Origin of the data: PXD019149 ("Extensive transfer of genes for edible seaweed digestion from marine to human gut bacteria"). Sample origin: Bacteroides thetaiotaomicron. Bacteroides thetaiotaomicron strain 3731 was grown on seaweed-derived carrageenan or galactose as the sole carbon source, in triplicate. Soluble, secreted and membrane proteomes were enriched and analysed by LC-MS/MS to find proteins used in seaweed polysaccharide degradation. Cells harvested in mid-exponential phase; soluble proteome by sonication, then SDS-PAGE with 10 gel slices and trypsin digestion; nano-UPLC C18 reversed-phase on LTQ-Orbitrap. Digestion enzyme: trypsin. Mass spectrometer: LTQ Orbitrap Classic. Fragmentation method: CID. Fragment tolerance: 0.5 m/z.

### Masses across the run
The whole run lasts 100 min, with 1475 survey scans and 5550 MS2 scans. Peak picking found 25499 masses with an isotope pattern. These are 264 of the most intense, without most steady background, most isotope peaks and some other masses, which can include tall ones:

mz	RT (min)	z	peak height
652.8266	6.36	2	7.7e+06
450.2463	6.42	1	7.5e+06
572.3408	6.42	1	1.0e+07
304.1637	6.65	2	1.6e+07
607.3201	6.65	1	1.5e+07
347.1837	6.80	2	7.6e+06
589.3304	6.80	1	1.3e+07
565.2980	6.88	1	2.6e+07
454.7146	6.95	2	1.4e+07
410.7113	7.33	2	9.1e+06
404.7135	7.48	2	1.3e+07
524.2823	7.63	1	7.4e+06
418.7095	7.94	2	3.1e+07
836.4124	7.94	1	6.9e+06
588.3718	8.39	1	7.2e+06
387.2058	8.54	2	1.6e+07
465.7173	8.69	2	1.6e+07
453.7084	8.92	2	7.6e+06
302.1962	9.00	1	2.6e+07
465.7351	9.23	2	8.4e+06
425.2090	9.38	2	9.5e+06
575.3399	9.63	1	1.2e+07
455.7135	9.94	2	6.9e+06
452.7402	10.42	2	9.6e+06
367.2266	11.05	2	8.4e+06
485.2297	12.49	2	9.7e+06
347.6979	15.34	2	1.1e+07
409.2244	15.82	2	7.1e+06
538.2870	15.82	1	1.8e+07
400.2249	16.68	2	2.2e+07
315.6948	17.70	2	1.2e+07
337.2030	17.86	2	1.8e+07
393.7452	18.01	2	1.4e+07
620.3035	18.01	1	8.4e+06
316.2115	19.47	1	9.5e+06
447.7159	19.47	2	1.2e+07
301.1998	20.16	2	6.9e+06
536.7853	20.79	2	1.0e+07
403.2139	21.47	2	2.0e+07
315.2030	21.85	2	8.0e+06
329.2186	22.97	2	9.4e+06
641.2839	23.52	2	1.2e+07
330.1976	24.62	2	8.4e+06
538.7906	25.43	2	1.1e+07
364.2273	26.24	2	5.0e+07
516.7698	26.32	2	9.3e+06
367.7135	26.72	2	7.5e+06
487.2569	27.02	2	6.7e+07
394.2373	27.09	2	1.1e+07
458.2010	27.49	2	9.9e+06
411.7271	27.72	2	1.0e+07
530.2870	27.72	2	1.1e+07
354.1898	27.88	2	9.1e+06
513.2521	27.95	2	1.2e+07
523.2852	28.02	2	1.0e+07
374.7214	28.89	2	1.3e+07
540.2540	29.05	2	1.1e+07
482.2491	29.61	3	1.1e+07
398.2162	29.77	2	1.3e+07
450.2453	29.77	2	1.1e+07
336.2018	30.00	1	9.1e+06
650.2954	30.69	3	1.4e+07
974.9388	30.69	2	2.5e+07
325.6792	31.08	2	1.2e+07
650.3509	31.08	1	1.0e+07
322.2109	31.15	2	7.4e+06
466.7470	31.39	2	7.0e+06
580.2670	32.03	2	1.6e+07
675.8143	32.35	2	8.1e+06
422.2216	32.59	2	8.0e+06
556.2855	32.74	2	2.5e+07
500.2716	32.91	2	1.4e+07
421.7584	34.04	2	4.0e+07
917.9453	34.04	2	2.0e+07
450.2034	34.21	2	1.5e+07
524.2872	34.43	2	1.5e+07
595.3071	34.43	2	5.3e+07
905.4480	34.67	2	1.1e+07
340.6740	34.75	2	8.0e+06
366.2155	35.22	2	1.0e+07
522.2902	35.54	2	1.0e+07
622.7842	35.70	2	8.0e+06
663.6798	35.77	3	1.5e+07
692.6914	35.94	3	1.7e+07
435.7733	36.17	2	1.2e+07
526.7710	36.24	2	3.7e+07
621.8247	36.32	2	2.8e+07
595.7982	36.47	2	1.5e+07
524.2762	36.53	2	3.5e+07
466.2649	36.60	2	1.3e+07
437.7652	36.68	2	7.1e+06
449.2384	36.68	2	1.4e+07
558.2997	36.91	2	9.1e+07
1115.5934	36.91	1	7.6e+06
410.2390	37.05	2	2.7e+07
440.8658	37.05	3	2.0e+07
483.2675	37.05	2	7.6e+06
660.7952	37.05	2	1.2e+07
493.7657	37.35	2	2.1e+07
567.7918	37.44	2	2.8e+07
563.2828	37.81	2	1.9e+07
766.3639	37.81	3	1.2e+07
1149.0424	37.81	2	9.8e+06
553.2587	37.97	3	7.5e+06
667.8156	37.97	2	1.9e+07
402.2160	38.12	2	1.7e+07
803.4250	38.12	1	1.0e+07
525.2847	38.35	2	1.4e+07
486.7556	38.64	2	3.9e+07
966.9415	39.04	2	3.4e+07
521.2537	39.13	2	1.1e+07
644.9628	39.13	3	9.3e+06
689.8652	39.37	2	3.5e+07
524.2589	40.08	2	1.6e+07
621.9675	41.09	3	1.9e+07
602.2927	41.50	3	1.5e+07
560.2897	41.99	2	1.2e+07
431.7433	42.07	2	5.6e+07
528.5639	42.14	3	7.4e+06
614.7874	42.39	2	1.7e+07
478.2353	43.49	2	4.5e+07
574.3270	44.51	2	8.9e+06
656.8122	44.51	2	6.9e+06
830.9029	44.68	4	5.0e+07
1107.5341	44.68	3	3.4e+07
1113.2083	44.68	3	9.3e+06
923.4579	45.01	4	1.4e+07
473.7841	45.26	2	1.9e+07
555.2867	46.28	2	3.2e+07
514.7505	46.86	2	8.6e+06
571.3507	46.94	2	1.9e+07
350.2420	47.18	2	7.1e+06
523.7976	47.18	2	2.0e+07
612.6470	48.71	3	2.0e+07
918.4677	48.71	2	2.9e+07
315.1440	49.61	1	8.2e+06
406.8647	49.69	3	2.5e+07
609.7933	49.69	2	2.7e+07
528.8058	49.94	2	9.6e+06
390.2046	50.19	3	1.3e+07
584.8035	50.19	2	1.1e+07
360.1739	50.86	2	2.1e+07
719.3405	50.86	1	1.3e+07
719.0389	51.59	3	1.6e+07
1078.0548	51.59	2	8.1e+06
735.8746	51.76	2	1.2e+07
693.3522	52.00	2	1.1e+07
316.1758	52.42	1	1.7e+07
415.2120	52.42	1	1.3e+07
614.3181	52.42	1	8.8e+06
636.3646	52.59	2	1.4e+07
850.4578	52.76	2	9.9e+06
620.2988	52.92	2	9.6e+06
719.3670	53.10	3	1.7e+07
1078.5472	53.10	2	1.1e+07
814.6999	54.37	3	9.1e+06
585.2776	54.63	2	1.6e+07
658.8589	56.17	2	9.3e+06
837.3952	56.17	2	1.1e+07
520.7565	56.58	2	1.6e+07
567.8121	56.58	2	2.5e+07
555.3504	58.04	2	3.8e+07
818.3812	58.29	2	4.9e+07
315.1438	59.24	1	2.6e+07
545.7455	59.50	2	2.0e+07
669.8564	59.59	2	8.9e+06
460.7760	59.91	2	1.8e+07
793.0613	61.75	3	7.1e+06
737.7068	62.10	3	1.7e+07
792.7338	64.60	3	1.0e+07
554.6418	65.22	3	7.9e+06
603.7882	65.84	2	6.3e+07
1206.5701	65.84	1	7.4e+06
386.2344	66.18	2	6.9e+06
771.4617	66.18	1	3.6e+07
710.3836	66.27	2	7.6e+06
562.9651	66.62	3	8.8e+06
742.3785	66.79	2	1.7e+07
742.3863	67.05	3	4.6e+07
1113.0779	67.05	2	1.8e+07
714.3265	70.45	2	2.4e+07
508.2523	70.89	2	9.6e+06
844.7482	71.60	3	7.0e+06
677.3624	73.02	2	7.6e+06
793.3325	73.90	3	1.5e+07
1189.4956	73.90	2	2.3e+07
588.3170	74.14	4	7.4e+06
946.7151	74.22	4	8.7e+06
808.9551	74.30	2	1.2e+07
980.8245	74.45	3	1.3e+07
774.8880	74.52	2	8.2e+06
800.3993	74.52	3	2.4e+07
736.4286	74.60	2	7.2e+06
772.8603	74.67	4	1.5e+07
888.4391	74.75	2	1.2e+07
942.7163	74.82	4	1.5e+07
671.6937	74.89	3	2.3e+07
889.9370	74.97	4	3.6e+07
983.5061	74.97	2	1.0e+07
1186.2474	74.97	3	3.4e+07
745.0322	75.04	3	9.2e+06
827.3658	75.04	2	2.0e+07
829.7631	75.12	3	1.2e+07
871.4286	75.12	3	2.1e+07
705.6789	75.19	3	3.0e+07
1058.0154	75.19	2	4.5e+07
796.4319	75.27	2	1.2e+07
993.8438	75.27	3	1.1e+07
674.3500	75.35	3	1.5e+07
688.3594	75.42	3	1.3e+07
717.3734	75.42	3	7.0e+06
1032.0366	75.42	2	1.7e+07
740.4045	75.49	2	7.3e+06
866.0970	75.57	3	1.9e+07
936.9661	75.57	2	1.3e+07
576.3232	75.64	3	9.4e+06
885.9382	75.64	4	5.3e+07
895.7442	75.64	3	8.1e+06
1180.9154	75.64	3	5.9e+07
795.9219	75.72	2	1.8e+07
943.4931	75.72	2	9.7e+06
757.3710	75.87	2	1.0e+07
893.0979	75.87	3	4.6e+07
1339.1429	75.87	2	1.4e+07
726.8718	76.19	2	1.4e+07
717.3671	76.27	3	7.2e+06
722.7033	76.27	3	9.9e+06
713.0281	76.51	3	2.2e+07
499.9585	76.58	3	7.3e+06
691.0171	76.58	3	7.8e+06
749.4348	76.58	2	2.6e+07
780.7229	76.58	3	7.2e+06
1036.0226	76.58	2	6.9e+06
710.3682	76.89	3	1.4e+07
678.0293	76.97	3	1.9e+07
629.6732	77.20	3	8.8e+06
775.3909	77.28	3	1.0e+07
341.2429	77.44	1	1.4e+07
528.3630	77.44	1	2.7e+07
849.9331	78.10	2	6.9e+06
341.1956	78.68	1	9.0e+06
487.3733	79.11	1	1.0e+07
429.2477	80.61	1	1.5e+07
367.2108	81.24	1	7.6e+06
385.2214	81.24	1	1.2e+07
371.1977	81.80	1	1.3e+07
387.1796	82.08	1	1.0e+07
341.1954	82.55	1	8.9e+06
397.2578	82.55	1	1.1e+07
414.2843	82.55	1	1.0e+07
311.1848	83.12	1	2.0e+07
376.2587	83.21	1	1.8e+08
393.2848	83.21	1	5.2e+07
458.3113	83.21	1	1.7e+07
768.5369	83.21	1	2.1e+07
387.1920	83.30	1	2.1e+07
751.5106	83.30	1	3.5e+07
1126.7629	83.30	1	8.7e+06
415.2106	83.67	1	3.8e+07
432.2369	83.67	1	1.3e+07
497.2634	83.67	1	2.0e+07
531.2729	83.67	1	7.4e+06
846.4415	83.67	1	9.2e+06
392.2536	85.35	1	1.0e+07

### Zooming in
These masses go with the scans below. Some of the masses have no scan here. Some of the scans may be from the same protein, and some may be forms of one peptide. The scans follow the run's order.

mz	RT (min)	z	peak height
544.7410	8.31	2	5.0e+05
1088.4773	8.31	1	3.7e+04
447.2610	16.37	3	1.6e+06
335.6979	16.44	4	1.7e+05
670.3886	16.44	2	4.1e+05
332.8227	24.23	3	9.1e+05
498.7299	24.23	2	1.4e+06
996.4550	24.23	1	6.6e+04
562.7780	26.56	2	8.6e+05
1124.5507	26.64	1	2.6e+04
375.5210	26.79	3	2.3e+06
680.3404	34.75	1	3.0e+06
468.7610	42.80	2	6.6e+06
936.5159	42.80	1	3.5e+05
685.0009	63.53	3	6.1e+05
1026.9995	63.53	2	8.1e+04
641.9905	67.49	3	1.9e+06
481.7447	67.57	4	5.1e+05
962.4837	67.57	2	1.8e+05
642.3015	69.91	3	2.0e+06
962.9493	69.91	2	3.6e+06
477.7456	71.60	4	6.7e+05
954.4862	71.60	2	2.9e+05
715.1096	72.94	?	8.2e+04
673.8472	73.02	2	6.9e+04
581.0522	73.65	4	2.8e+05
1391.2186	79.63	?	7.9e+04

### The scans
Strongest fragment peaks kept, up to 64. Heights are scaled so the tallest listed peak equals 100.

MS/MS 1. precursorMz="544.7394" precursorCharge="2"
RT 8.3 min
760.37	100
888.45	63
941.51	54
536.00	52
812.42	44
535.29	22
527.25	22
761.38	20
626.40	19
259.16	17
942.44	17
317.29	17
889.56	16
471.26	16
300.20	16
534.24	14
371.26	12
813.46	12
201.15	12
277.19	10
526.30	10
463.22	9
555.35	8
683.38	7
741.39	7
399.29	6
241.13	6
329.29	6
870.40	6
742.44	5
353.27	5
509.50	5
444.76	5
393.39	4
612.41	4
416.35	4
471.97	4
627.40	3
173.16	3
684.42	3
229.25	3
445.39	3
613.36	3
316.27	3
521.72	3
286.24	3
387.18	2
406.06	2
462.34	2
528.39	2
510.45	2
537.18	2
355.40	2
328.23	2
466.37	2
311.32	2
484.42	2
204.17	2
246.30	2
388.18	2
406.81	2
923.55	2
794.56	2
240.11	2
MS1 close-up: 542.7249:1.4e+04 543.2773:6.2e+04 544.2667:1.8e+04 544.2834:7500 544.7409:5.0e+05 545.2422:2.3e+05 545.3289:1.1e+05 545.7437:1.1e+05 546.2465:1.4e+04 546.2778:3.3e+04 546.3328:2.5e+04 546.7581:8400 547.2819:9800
Candidate peptides:
- AEKPEAGEEE (99%)
Peak assignments:
760.37  y7
888.45  y8
941.51  b9
536.00  parent-H2O++
812.42  b8
761.38  y7 iso1
626.40  b6
259.16  y2-H2O
942.44  b9 iso1
889.56  y8 iso1
471.26  b9++
534.24  y5
813.46  b8 iso1
201.15  b2
277.19  y2
463.22  y4
555.35  b5
683.38  b7
329.29  b3
870.40  y8-H2O
444.76  y8++
627.40  b6 iso1
173.16  a2
684.42  b7 iso1
406.06  y3
311.32  b3-H2O
923.55  b9-H2O

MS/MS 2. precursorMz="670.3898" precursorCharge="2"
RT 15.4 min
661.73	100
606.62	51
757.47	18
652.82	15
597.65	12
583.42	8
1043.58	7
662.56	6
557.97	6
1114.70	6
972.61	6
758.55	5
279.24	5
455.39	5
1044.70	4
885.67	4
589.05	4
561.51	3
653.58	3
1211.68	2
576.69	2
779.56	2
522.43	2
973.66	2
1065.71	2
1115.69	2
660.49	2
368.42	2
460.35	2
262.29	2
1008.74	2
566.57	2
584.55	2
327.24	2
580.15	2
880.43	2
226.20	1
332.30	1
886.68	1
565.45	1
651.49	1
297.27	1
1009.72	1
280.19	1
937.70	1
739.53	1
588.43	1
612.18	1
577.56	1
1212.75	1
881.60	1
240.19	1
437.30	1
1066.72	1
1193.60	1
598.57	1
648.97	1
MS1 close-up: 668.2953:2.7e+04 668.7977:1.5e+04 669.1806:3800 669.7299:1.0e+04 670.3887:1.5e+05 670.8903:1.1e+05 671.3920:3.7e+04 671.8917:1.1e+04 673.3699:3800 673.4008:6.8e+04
Candidate peptides:
- KPAASKPVTQGQK (99%)
Peak assignments:
661.73  parent-H2O++
606.62  y12++
757.47  y7
597.65  b12++ or y12-H2O++
583.42  b6
1043.58  y10
557.97  y11++
1114.70  y11
972.61  y9
758.55  y7 iso1
279.24  b3-H2O
455.39  b5
1044.70  y10 iso1
885.67  y8
561.51  y5
1211.68  y12
779.56  b8
522.43  y10++
973.66  y9 iso1
1115.69  y11 iso1
584.55  b6 iso1
886.68  y8 iso1
1212.75  y12 iso1

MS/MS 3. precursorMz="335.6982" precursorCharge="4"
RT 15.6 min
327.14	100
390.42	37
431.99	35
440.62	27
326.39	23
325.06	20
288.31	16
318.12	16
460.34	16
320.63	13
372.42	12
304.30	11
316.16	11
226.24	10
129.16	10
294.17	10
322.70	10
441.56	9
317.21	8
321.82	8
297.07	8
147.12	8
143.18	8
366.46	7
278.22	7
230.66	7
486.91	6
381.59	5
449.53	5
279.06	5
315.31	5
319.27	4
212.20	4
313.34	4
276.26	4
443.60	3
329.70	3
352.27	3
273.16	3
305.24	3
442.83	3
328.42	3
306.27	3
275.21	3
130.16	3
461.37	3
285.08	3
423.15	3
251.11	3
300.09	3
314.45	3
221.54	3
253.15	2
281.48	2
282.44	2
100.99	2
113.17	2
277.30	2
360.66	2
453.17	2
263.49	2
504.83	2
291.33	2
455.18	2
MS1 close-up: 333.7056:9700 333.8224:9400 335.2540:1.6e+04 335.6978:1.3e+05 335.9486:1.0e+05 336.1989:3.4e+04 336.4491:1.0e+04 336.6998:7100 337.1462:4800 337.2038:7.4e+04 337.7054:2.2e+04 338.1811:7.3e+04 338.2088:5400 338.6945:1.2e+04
Candidate peptides:
- KPAASKPVTQGQK (98%)
Peak assignments:
390.42  b8++
431.99  b9-H2O++
325.06  y9+++
460.34  y4
372.42  y11+++
226.24  b2
129.16  y1-H2O
147.12  y1
275.21  y2
461.37  y4 iso1

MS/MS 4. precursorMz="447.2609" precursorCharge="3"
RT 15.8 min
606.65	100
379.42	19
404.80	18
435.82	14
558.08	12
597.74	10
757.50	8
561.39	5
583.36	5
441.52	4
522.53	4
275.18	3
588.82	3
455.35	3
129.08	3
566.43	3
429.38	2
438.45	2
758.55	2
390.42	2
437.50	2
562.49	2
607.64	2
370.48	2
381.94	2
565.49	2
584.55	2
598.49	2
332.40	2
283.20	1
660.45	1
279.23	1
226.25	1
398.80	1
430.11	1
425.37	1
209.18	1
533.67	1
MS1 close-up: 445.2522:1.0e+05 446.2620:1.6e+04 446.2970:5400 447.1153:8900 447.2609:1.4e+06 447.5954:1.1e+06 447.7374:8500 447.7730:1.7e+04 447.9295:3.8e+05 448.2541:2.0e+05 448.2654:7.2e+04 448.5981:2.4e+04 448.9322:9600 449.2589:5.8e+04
Same neutral mass as scan 2, at another charge and at about the same time. Recurring here: scan 2's b5, b6, y5, y7, y10++, y11++ and y12++.
Candidate peptides:
- KPAASKPVTQGQK (99%)
Peak assignments:
606.65  y12++
379.42  y7++
404.80  y12+++
558.08  y11++
597.74  b12++ or y12-H2O++
757.50  y7
561.39  y5
583.36  b6
522.53  y10++
275.18  y2
455.35  b5
566.43  b6-NH3
758.55  y7 iso1
562.49  y5 iso1
584.55  b6 iso1
660.45  y6

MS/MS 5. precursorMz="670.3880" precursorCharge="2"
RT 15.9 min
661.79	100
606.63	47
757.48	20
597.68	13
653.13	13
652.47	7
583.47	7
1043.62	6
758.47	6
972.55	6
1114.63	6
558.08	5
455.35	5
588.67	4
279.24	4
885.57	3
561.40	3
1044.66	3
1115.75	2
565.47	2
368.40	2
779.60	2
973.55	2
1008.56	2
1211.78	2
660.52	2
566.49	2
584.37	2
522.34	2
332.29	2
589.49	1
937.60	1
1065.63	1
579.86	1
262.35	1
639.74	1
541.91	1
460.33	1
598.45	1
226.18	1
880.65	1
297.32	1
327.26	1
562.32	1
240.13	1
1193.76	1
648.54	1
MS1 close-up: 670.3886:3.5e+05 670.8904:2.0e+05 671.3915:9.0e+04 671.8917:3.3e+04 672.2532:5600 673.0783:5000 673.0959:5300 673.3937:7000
The same neutral mass as scan 4, in a different charge state and at about the same time. Recurring here: that scan's b5, b6, y5, y7, y11++ and y12++.
Candidate peptides:
- KPAASKPVTQGQK (99%)
Peak assignments:
661.79  parent-H2O++
606.63  y12++
757.48  y7
597.68  b12++ or y12-H2O++
652.47  a7
583.47  b6
1043.62  y10
758.47  y7 iso1
972.55  y9
1114.63  y11
558.08  y11++
455.35  b5
279.24  b3-H2O
885.57  y8
561.40  y5
1044.66  y10 iso1
1115.75  y11 iso1
565.47  b6-H2O
368.40  b4
779.60  b8
973.55  y9 iso1
584.37  b6 iso1
332.29  y3
1065.63  b11
460.33  y4
562.32  y5 iso1

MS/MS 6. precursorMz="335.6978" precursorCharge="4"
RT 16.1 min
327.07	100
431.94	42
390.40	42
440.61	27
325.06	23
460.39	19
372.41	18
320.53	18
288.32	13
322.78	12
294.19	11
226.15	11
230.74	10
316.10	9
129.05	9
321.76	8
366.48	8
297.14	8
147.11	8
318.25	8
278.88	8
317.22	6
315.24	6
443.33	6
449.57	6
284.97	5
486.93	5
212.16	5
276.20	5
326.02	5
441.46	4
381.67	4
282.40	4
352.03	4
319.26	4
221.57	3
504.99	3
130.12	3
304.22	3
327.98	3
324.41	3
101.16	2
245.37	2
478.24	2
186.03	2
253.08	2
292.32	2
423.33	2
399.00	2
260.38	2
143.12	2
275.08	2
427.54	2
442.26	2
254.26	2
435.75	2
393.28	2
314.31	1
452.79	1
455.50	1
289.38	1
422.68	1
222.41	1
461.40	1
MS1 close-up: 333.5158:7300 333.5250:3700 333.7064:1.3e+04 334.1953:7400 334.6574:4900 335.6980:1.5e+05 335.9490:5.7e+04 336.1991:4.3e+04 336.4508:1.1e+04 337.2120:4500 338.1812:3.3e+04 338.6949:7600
Same precursor as scan 3. Shared peaks include that scan's b2, b8++, y1, y4, y9+++ and y11+++.
Candidate peptides:
- KPAASKPVTQGQK (99%)
Peak assignments:
431.94  b9-H2O++
390.40  b8++
325.06  y9+++
460.39  y4
372.41  y11+++
226.15  b2
230.74  y4++
297.14  b3
147.11  y1
461.40  y4 iso1

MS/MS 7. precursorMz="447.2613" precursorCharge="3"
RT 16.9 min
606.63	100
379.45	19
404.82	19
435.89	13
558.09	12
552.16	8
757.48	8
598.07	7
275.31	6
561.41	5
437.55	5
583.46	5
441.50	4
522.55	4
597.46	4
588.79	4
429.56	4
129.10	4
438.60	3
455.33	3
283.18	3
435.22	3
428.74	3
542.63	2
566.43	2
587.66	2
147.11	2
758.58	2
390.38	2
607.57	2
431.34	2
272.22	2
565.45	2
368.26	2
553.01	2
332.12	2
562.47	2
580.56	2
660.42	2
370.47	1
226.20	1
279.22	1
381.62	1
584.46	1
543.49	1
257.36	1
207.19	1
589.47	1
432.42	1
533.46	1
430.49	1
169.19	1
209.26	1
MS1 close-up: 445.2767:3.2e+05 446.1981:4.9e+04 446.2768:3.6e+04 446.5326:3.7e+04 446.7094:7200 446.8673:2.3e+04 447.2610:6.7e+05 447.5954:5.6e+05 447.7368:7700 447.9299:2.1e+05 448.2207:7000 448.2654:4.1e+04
The same neutral mass as scan 5, at another charge. Shared peaks include that scan's b5, b6, y5, y7, y11++ and y12++.
Candidate peptides:
- KPAASKPVTQGQK (99%)
Peak assignments:
606.63  y12++
379.45  y7++
404.82  y12+++
558.09  y11++
757.48  y7
275.31  y2
561.41  y5
583.46  b6
522.55  y10++
455.33  b5
566.43  b6-NH3
147.11  y1
758.58  y7 iso1
390.38  b8++
562.47  y5 iso1
584.46  b6 iso1

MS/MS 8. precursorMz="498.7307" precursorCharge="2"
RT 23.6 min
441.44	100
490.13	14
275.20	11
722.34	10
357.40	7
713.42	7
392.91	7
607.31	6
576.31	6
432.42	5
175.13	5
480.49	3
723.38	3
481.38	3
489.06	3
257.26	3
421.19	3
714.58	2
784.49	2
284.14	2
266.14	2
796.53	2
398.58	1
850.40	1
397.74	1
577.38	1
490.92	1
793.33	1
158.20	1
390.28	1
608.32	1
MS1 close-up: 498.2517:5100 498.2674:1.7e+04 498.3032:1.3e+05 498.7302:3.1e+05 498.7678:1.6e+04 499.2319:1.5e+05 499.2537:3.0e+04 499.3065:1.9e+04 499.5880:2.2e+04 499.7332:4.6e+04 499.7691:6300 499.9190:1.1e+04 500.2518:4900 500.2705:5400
Candidate peptides:
- DPAHWDAGK (99%)
Peak assignments:
441.44  y8++
275.20  y3
722.34  b6
357.40  y6++
713.42  y6
392.91  y7++
607.31  b5
576.31  y5
432.42  y8-H2O++
723.38  b6 iso1
257.26  y3-H2O
421.19  b4
714.58  y6 iso1
284.14  b3
266.14  b3-H2O
850.40  b8
577.38  y5 iso1
793.33  b7
608.32  b5 iso1

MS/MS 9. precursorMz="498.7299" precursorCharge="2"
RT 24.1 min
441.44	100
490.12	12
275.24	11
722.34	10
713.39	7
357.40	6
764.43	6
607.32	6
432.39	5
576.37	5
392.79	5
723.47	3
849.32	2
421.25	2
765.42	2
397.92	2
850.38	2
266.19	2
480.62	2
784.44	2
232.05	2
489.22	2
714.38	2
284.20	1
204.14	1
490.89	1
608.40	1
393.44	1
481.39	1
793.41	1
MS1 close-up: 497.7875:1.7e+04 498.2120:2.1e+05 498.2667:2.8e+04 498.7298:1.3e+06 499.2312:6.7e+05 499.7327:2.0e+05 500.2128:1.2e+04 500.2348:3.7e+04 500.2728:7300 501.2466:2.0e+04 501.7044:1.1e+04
The same precursor as scan 8. Shared peaks include scan 8's b6, b7, y3, y5, y6, y6++, y7++ and y8++.
Candidate peptides:
- DPAHWDAGK (99%)
Peak assignments:
441.44  y8++
490.12  parent-H2O++
275.24  y3
722.34  b6
713.39  y6
357.40  y6++
607.32  b5
432.39  y8-H2O++
576.37  y5
392.79  y7++
723.47  b6 iso1
421.25  b4
266.19  b3-H2O
714.38  y6 iso1
284.20  b3
204.14  y2
608.40  b5 iso1
793.41  b7

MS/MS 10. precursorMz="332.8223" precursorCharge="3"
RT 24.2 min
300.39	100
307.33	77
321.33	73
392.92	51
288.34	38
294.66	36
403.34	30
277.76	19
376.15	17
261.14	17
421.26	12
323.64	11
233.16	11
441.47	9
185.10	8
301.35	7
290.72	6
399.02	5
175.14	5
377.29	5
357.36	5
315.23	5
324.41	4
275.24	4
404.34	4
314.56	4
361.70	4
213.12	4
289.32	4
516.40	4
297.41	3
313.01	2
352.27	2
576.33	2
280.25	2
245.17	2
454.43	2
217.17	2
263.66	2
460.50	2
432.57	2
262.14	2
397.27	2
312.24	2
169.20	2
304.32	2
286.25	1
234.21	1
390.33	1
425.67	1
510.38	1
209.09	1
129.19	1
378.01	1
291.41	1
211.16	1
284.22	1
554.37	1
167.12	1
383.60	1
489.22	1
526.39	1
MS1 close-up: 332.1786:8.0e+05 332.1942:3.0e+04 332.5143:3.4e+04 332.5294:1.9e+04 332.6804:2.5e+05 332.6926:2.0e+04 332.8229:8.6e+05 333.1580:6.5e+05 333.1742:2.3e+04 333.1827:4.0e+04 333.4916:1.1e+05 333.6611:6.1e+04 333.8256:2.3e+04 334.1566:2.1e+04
The same neutral mass as scan 9, in a different charge state and at about the same time. Recurring here: scan 9's b4, y3, y5, y6++, y7++ and y8++.
Candidate peptides:
- DPAHWDAGK (99%)
Peak assignments:
392.92  y7++
294.66  y8+++
421.26  b4
441.47  y8++
185.10  a2
357.36  y6++
275.24  y3
361.70  b6++
213.12  b2
576.33  y5

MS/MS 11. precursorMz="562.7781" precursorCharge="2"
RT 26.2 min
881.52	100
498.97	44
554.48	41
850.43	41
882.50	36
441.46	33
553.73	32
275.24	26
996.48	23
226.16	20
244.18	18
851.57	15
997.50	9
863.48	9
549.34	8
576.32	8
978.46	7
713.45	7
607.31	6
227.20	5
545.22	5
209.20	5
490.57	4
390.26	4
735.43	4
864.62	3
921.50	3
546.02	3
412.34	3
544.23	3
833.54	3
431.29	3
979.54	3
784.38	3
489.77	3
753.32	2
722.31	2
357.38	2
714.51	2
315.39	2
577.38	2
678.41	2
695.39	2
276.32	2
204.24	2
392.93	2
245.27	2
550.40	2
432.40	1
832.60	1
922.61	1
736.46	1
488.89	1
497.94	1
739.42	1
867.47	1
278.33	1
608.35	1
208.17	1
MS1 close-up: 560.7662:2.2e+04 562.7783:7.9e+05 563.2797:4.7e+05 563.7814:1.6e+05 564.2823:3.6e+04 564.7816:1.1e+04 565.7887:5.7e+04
Compared with scan 8, the neutral mass is about 128.09 Da heavier. Recurring here: that scan's y3, y5, y6, y6++ and y8++. Moved by the same mass: that scan's b3 to 412.34 (b4 here), b4 to 549.34 (b5 here), b5 to 735.43 (b6 here), b6 to 850.43 (b7 here), b7 to 921.50 (b8 here).
Candidate peptides:
- KDPAHWDAGK (99%)
Peak assignments:
881.52  y8
498.97  y9++
850.43  b7
882.50  y8 iso1
441.46  y8++
553.73  parent-H2O++
275.24  y3
996.48  y9
226.16  b2-H2O
244.18  b2
851.57  b7 iso1
997.50  y9 iso1
863.48  y8-H2O
549.34  b5
576.32  y5
713.45  y6
390.26  y4
735.43  b6
864.62  y8-H2O iso1
921.50  b8
412.34  b4
833.54  b7-NH3
784.38  y7
357.38  y6++
714.51  y6 iso1
577.38  y5 iso1
550.40  b5 iso1
922.61  b8 iso1
736.46  b6 iso1

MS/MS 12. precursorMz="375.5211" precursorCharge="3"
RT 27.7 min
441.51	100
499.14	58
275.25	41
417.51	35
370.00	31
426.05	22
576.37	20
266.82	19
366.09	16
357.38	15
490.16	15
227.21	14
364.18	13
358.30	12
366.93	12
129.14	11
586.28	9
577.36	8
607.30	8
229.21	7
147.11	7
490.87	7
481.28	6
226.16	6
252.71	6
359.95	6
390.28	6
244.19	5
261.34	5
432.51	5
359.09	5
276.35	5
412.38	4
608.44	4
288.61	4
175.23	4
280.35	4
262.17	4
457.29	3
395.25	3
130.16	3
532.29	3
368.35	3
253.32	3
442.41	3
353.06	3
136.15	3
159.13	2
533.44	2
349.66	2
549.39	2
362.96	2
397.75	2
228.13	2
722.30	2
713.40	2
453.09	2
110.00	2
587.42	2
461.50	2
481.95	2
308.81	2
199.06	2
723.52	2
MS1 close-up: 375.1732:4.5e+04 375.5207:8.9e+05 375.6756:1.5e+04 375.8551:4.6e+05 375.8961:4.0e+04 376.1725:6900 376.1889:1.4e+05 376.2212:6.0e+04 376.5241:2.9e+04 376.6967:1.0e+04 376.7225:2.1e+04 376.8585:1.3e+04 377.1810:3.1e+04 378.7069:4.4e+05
Same neutral mass as scan 11, in a different charge state. The peaks in common include that scan's b5, y3, y4, y5, y6, y6++, y8++ and y9++.
Candidate peptides:
- KDPAHWDAGK (99%)
Peak assignments:
441.51  y8++
499.14  y9++
275.25  y3
370.00  parent-H2O+++
426.05  b7++
576.37  y5
357.38  y6++
490.16  b9++ or y9-H2O++
227.21  b2-NH3
129.14  y1-H2O
577.36  y5 iso1
147.11  y1
226.16  b2-H2O
390.28  y4
244.19  b2
412.38  b4
395.25  b4-NH3
368.35  b6++
159.13  imm. W
549.39  b5
713.40  y6

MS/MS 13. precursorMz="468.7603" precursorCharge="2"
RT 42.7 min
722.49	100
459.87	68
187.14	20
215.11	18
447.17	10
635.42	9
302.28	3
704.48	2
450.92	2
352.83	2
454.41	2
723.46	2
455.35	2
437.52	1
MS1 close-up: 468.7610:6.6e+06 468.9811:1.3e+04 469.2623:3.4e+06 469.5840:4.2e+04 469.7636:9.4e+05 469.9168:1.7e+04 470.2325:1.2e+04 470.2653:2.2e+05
Candidate peptides:
- TLSYPSLR (90%)
Peak assignments:
722.49  y6
459.87  parent-H2O++
187.14  a2
215.11  b2
447.17  b4-H2O
635.42  y5
302.28  b3
704.48  y6-H2O
723.46  y6 iso1

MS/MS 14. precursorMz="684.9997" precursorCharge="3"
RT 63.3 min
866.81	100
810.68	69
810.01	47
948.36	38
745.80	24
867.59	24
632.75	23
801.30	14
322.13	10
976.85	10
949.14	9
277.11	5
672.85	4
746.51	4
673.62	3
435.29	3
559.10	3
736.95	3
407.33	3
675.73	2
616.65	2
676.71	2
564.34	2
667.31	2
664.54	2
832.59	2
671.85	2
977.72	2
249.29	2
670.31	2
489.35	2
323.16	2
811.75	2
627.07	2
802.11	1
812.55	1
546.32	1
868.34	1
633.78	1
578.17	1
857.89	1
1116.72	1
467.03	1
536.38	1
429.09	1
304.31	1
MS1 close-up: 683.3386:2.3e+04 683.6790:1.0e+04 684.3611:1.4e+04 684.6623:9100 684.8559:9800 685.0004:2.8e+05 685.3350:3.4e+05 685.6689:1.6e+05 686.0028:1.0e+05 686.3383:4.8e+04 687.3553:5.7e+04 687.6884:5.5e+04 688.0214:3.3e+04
Candidate peptides:
- TGYIEEEDIATLNDWRK (99%)
Peak assignments:
866.81  y14++
810.01  y13++
948.36  y15++
745.80  y12++
632.75  y15+++
801.30  y13-H2O++ or y13-NH3++
322.13  b3
976.85  y16++
435.29  b4
559.10  y9++
616.65  y10++
564.34  b5
1116.72  y9

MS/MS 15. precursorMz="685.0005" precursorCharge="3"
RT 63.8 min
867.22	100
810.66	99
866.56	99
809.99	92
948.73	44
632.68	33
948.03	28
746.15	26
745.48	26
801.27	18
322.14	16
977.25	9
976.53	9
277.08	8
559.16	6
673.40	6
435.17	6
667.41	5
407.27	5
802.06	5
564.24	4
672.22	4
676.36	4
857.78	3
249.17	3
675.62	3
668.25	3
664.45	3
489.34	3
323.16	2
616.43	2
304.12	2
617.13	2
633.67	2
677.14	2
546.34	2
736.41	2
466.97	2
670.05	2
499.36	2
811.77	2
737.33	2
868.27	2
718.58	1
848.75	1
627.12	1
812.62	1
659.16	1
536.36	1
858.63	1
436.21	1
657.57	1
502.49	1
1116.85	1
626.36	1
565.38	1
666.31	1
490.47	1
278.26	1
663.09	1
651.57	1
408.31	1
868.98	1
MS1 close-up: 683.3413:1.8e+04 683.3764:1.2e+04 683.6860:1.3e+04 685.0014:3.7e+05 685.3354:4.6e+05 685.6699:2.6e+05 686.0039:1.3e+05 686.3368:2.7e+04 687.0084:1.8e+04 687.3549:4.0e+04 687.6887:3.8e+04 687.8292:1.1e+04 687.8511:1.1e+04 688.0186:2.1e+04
Same precursor as scan 14. The peaks in common include scan 14's b5, y10++, y12++, y13++, y14++, y15++, y15+++ and y16++.
Candidate peptides:
- TGYIEEEDIATLNDWRK (99%)
Peak assignments:
867.22  b15-H2O++
866.56  y14++
809.99  y13++
632.68  y15+++
948.03  y15++
745.48  y12++
801.27  y13-H2O++ or y13-NH3++
322.14  b3
976.53  y16++
435.17  b4
564.24  b5
489.34  y3
616.43  y10++
304.12  b3-H2O
546.34  b5-H2O
736.41  y12-H2O++
466.97  y7++
436.21  b4 iso1
565.38  b5 iso1
490.47  y3 iso1

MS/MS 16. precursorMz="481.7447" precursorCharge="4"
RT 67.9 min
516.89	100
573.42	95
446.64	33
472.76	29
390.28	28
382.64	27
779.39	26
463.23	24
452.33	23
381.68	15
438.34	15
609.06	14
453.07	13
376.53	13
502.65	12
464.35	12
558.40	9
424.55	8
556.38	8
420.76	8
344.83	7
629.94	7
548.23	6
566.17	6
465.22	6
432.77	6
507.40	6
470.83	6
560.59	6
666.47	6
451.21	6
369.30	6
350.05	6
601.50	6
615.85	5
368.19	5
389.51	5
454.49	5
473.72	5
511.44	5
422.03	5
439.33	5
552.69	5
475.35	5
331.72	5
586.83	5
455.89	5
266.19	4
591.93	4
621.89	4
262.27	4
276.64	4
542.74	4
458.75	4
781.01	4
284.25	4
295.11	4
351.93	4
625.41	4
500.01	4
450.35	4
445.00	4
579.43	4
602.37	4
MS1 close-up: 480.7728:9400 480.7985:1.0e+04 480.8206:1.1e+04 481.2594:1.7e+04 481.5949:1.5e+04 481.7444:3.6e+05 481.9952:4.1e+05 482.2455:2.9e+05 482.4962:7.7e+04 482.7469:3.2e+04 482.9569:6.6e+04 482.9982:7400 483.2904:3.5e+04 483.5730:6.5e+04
Candidate peptides:
- DHGLENLIEGELRPGM(ox)K (90%)
Peak assignments:
516.89  y9++
573.42  y10++
446.64  b8++
390.28  b7++
382.64  y10+++
779.39  b7
452.33  y8++

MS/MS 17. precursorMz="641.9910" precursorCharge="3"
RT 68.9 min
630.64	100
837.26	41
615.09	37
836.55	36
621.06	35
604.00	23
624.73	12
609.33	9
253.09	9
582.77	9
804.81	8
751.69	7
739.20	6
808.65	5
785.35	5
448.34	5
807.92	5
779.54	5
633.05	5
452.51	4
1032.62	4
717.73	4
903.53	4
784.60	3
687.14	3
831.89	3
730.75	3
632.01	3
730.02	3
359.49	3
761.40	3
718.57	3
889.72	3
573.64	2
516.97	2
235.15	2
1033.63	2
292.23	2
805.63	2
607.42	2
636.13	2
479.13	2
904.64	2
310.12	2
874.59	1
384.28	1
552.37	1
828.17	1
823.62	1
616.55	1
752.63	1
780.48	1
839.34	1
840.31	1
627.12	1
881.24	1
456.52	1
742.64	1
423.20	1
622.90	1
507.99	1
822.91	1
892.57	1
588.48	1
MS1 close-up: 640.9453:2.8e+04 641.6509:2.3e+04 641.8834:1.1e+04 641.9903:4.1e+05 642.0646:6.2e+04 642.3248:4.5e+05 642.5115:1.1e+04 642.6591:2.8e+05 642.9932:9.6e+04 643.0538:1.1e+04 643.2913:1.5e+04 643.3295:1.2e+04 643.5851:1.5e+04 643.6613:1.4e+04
Same neutral mass as scan 16, at another charge. Recurring here: that scan's b7, y9++ and y10++.
Candidate peptides:
- DHGLENLIEGELRPGM(ox)K (95%)
Peak assignments:
836.55  y15++
621.06  y11-H2O++
604.00  y16+++
253.09  b2
751.69  y13++
739.20  b13++
448.34  y4
779.54  b7
1032.62  y9
903.53  y8
687.14  y12++
730.02  b13-H2O++
359.49  y6++
761.40  b7-H2O
889.72  b16++
573.64  y10++
516.97  y9++
235.15  b2-H2O
1033.63  y9 iso1
904.64  y8 iso1
780.48  b7 iso1

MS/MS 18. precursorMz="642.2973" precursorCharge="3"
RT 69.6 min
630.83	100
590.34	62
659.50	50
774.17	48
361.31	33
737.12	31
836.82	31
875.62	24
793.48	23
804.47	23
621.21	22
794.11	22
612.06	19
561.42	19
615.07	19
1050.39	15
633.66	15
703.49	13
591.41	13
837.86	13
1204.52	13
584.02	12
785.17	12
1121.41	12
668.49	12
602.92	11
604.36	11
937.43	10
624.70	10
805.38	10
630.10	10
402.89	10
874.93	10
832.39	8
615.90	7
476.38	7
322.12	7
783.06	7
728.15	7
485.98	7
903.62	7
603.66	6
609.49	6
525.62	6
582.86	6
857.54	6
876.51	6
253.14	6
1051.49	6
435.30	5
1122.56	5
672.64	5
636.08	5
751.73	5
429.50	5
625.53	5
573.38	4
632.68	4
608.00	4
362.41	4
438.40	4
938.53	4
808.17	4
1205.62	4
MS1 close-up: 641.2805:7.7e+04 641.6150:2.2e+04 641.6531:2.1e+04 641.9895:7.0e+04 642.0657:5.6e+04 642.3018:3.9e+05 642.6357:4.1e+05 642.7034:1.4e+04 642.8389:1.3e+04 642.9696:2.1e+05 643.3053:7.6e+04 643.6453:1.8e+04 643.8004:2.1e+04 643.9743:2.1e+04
Relative to scan 15, this peptide measures about 128.11 Da lighter. The peaks in common include scan 15's b3 and b4. Moved by the same mass, divided by the ion's charge: that scan's y3 to 361.31 (y2 here), y7++ to 402.89 (y6++ here).
Candidate peptides:
- TGYIEEEDIATLNDWR (90%)
Peak assignments:
590.34  y4
659.50  b12-H2O++
774.17  b14-H2O++
361.31  y2
737.12  y12-H2O++
875.62  y7
793.48  y13-H2O++
804.47  y6
612.06  b11++
561.42  b10++
1050.39  b9
703.49  y5
591.41  y4 iso1
1204.52  b11-H2O
1121.41  b10
668.49  b12++
602.92  b11-H2O++
937.43  b8
805.38  y6 iso1
402.89  y6++
874.93  y14-H2O++
476.38  y3
322.12  b3
783.06  b14++
903.62  y15-H2O++
857.54  y7-H2O
876.51  y7 iso1
1051.49  b9 iso1
435.30  b4
1122.56  b10 iso1
573.38  y4-NH3
608.00  y10-H2O++
362.41  y2 iso1
438.40  y7++
938.53  b8 iso1
1205.62  b11-H2O iso1

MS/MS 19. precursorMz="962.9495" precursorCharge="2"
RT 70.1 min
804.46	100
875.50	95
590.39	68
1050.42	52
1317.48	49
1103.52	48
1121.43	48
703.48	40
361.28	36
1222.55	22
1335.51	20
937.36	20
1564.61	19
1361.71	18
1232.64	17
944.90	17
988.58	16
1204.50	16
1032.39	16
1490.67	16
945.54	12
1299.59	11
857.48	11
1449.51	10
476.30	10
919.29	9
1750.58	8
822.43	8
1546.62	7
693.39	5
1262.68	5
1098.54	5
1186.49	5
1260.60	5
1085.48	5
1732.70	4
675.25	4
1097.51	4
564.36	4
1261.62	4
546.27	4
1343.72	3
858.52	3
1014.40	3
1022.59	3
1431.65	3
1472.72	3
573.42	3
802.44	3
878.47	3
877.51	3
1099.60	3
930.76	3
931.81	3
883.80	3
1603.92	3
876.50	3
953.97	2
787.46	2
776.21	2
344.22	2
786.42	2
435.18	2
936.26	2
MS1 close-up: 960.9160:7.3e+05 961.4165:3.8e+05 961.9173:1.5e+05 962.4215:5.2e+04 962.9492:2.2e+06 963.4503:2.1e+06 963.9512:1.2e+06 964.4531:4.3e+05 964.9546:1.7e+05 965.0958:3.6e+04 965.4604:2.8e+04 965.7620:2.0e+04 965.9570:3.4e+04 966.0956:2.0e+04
Same neutral mass as scan 18, in a different charge state. Recurring here: that scan's b9, b10, y2, y3, y4, y5, y6 and y7.
Candidate peptides:
- TGYIEEEDIATLNDWR (99%)
Peak assignments:
804.46  y6
875.50  y7
590.39  y4
1050.42  b9
1103.52  y9
1121.43  b10
703.48  y5
361.28  y2
1222.55  b11
1335.51  b12
937.36  b8
1564.61  b14
1361.71  y11
1232.64  y10
988.58  y8
1204.50  b11-H2O
1032.39  b9-H2O
1490.67  y12
857.48  y7-H2O
1449.51  b13
476.30  y3
919.29  b8-H2O
1750.58  b15
822.43  b7
1546.62  b14-H2O
693.39  b6
1085.48  y9-H2O
1732.70  b15-H2O
675.25  b6-H2O
564.36  b5
546.27  b5-H2O
1343.72  y11-H2O
1022.59  a9
1431.65  b13-H2O
1472.72  y12-H2O
802.44  y13++
1603.92  y13
876.50  y7 iso1
953.97  parent-H2O++
787.46  y6-NH3
344.22  y2-NH3
786.42  y6-H2O
435.18  b4

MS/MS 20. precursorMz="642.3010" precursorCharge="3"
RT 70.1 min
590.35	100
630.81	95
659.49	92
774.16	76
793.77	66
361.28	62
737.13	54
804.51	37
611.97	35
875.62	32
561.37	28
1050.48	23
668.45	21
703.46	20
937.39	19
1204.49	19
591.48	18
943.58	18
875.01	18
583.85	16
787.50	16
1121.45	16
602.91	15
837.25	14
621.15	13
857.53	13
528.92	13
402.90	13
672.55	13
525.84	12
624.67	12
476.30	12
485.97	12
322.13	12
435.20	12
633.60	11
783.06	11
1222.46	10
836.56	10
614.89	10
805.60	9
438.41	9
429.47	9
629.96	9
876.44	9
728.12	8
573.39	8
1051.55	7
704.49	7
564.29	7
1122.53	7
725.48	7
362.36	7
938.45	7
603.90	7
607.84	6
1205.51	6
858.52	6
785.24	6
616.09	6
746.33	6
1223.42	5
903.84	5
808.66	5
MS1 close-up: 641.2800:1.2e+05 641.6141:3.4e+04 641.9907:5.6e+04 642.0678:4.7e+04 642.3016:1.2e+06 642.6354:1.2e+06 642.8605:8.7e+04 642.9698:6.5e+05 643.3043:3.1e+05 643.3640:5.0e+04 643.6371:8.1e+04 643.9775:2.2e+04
Same neutral mass as scan 19, in a different charge state and at about the same time. Recurring here: scan 19's b10, b11, y2, y3, y4, y5, y6 and y7.
Candidate peptides:
- TGYIEEEDIATLNDWR (99%)
Peak assignments:
590.35  y4
659.49  b12-H2O++
774.16  b14-H2O++
361.28  y2
737.13  y12-H2O++
804.51  y6
611.97  b11++
875.62  y7
561.37  b10++
1050.48  b9
668.45  b12++
703.46  y5
937.39  b8
591.48  y4 iso1
787.50  y6-NH3
1121.45  b10
602.91  b11-H2O++
857.53  y7-H2O
672.55  y11-H2O++
525.84  b9++
476.30  y3
485.97  y8-H2O++
322.13  b3
435.20  b4
783.06  b14++
1222.46  b11
805.60  y6 iso1
438.41  y7++
876.44  y7 iso1
573.39  y4-NH3
1051.55  b9 iso1
704.49  y5 iso1
564.29  b5
1122.53  b10 iso1
725.48  b13++
362.36  y2 iso1
938.45  b8 iso1
607.84  y10-H2O++
746.33  y12++
1223.42  b11 iso1

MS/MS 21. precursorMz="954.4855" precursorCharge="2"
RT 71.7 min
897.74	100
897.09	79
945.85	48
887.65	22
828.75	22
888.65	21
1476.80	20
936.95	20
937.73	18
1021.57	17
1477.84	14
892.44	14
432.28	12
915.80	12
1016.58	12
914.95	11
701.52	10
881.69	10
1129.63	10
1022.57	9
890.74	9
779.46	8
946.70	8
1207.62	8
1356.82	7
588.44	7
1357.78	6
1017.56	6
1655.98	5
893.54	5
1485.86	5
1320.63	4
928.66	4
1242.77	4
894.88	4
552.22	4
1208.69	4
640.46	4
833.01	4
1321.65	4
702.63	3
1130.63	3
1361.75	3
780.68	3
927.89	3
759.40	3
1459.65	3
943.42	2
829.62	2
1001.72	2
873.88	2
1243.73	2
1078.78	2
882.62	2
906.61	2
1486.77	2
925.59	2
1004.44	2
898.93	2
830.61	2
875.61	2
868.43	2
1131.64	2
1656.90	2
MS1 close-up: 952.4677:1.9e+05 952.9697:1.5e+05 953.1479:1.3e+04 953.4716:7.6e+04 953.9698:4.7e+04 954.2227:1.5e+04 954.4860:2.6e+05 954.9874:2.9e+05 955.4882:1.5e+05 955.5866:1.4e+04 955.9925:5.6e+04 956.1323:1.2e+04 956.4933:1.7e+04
Against scan 17, this peptide measures about 15.99 Da lighter. The peaks in common include that scan's b7. Moved by the same mass, divided by the ion's charge: scan 17's b16++ to 881.69, y4 to 432.28, y8 to 887.65, y9 to 1016.58, y15++ to 828.75.
Candidate peptides:
- DHGLENLIEGELRPGMK (99%)
Peak assignments:
897.09  y16++
945.85  parent-H2O++
887.65  y8
828.75  y15++
1476.80  b13
1021.57  b9
1477.84  b13 iso1
892.44  b8
432.28  y4
1016.58  y9
701.52  y6
881.69  b16++
1129.63  y10
1022.57  b9 iso1
779.46  b7
1207.62  b11
1356.82  y12
588.44  y5
1357.78  y12 iso1
1017.56  y9 iso1
1655.98  y15
893.54  b8 iso1
1485.86  y13
1320.63  b12
1242.77  y11
552.22  b5
1208.69  b11 iso1
1321.65  b12 iso1
702.63  y6 iso1
1130.63  y10 iso1
1243.73  y11 iso1
1486.77  y13 iso1
1004.44  b9-NH3
1656.90  y15 iso1

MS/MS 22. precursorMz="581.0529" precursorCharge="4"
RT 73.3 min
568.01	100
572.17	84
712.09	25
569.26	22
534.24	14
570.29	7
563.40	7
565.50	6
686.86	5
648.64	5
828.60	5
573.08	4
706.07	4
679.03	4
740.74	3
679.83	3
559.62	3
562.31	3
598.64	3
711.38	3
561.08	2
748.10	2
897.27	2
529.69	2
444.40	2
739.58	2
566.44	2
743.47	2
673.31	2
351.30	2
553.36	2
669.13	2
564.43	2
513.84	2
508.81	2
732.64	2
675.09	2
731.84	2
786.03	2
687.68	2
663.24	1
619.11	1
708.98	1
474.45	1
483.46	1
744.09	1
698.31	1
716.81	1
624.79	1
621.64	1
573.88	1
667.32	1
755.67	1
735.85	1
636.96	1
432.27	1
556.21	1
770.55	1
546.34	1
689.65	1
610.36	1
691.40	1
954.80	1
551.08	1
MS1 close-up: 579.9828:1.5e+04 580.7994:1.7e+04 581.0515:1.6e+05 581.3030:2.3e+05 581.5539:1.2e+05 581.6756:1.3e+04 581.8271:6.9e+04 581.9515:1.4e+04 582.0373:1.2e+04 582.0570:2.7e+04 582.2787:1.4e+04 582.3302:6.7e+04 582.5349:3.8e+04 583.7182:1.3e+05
Candidate peptides:
- STPKDHGLENLIEGELRPGMK (90%)
Peak assignments:
712.09  y19+++
565.50  y10++
828.60  y15++
679.03  y12++
897.27  y16++
444.40  y8++

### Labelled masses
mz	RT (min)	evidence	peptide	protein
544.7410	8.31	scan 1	AEKPEAGEEE	infC
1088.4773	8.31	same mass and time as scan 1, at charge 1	AEKPEAGEEE	infC
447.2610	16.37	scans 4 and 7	KPAASKPVTQGQK	infC
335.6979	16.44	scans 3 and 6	KPAASKPVTQGQK	infC
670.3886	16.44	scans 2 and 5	KPAASKPVTQGQK	infC
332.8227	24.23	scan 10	DPAHWDAGK	pyrE
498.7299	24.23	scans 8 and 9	DPAHWDAGK	pyrE
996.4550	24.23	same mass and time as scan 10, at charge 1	DPAHWDAGK	pyrE
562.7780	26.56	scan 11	KDPAHWDAGK	pyrE
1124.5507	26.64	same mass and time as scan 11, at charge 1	KDPAHWDAGK	pyrE
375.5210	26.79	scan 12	KDPAHWDAGK	pyrE
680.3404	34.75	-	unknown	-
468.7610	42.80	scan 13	TLSYPSLR	pyrE
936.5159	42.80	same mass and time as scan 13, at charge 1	TLSYPSLR	pyrE
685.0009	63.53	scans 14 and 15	TGYIEEEDIATLNDWRK	pyrE
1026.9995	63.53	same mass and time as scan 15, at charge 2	TGYIEEEDIATLNDWRK	pyrE
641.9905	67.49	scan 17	DHGLENLIEGELRPGM(ox)K	pyrE
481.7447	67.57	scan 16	DHGLENLIEGELRPGM(ox)K	pyrE
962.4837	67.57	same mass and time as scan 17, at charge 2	DHGLENLIEGELRPGM(ox)K	pyrE
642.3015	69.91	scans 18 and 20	TGYIEEEDIATLNDWR	pyrE
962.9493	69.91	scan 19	TGYIEEEDIATLNDWR	pyrE
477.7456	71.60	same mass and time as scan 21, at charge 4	DHGLENLIEGELRPGMK	pyrE
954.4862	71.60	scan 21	DHGLENLIEGELRPGMK	pyrE
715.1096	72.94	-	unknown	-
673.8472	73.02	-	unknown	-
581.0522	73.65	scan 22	STPKDHGLENLIEGELRPGMK	pyrE
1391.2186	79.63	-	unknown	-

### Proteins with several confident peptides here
- Scans 1, 2, 3, 4, 5, 6 and 7: 2 peptides of Translation initiation factor IF-3 (infC, A0A0P0FBF2). These scans cover residues 179-201 of its 201 residues.
- Scans 8, 9, 10, 11, 12, 13, 14, 15, 16, 17, 18, 19, 20, 21 and 22: 7 peptides of Orotate phosphoribosyltransferase (pyrE, Q8A1D5). These scans cover residues 43-50, 98-118 and 187-212 of its 212 residues.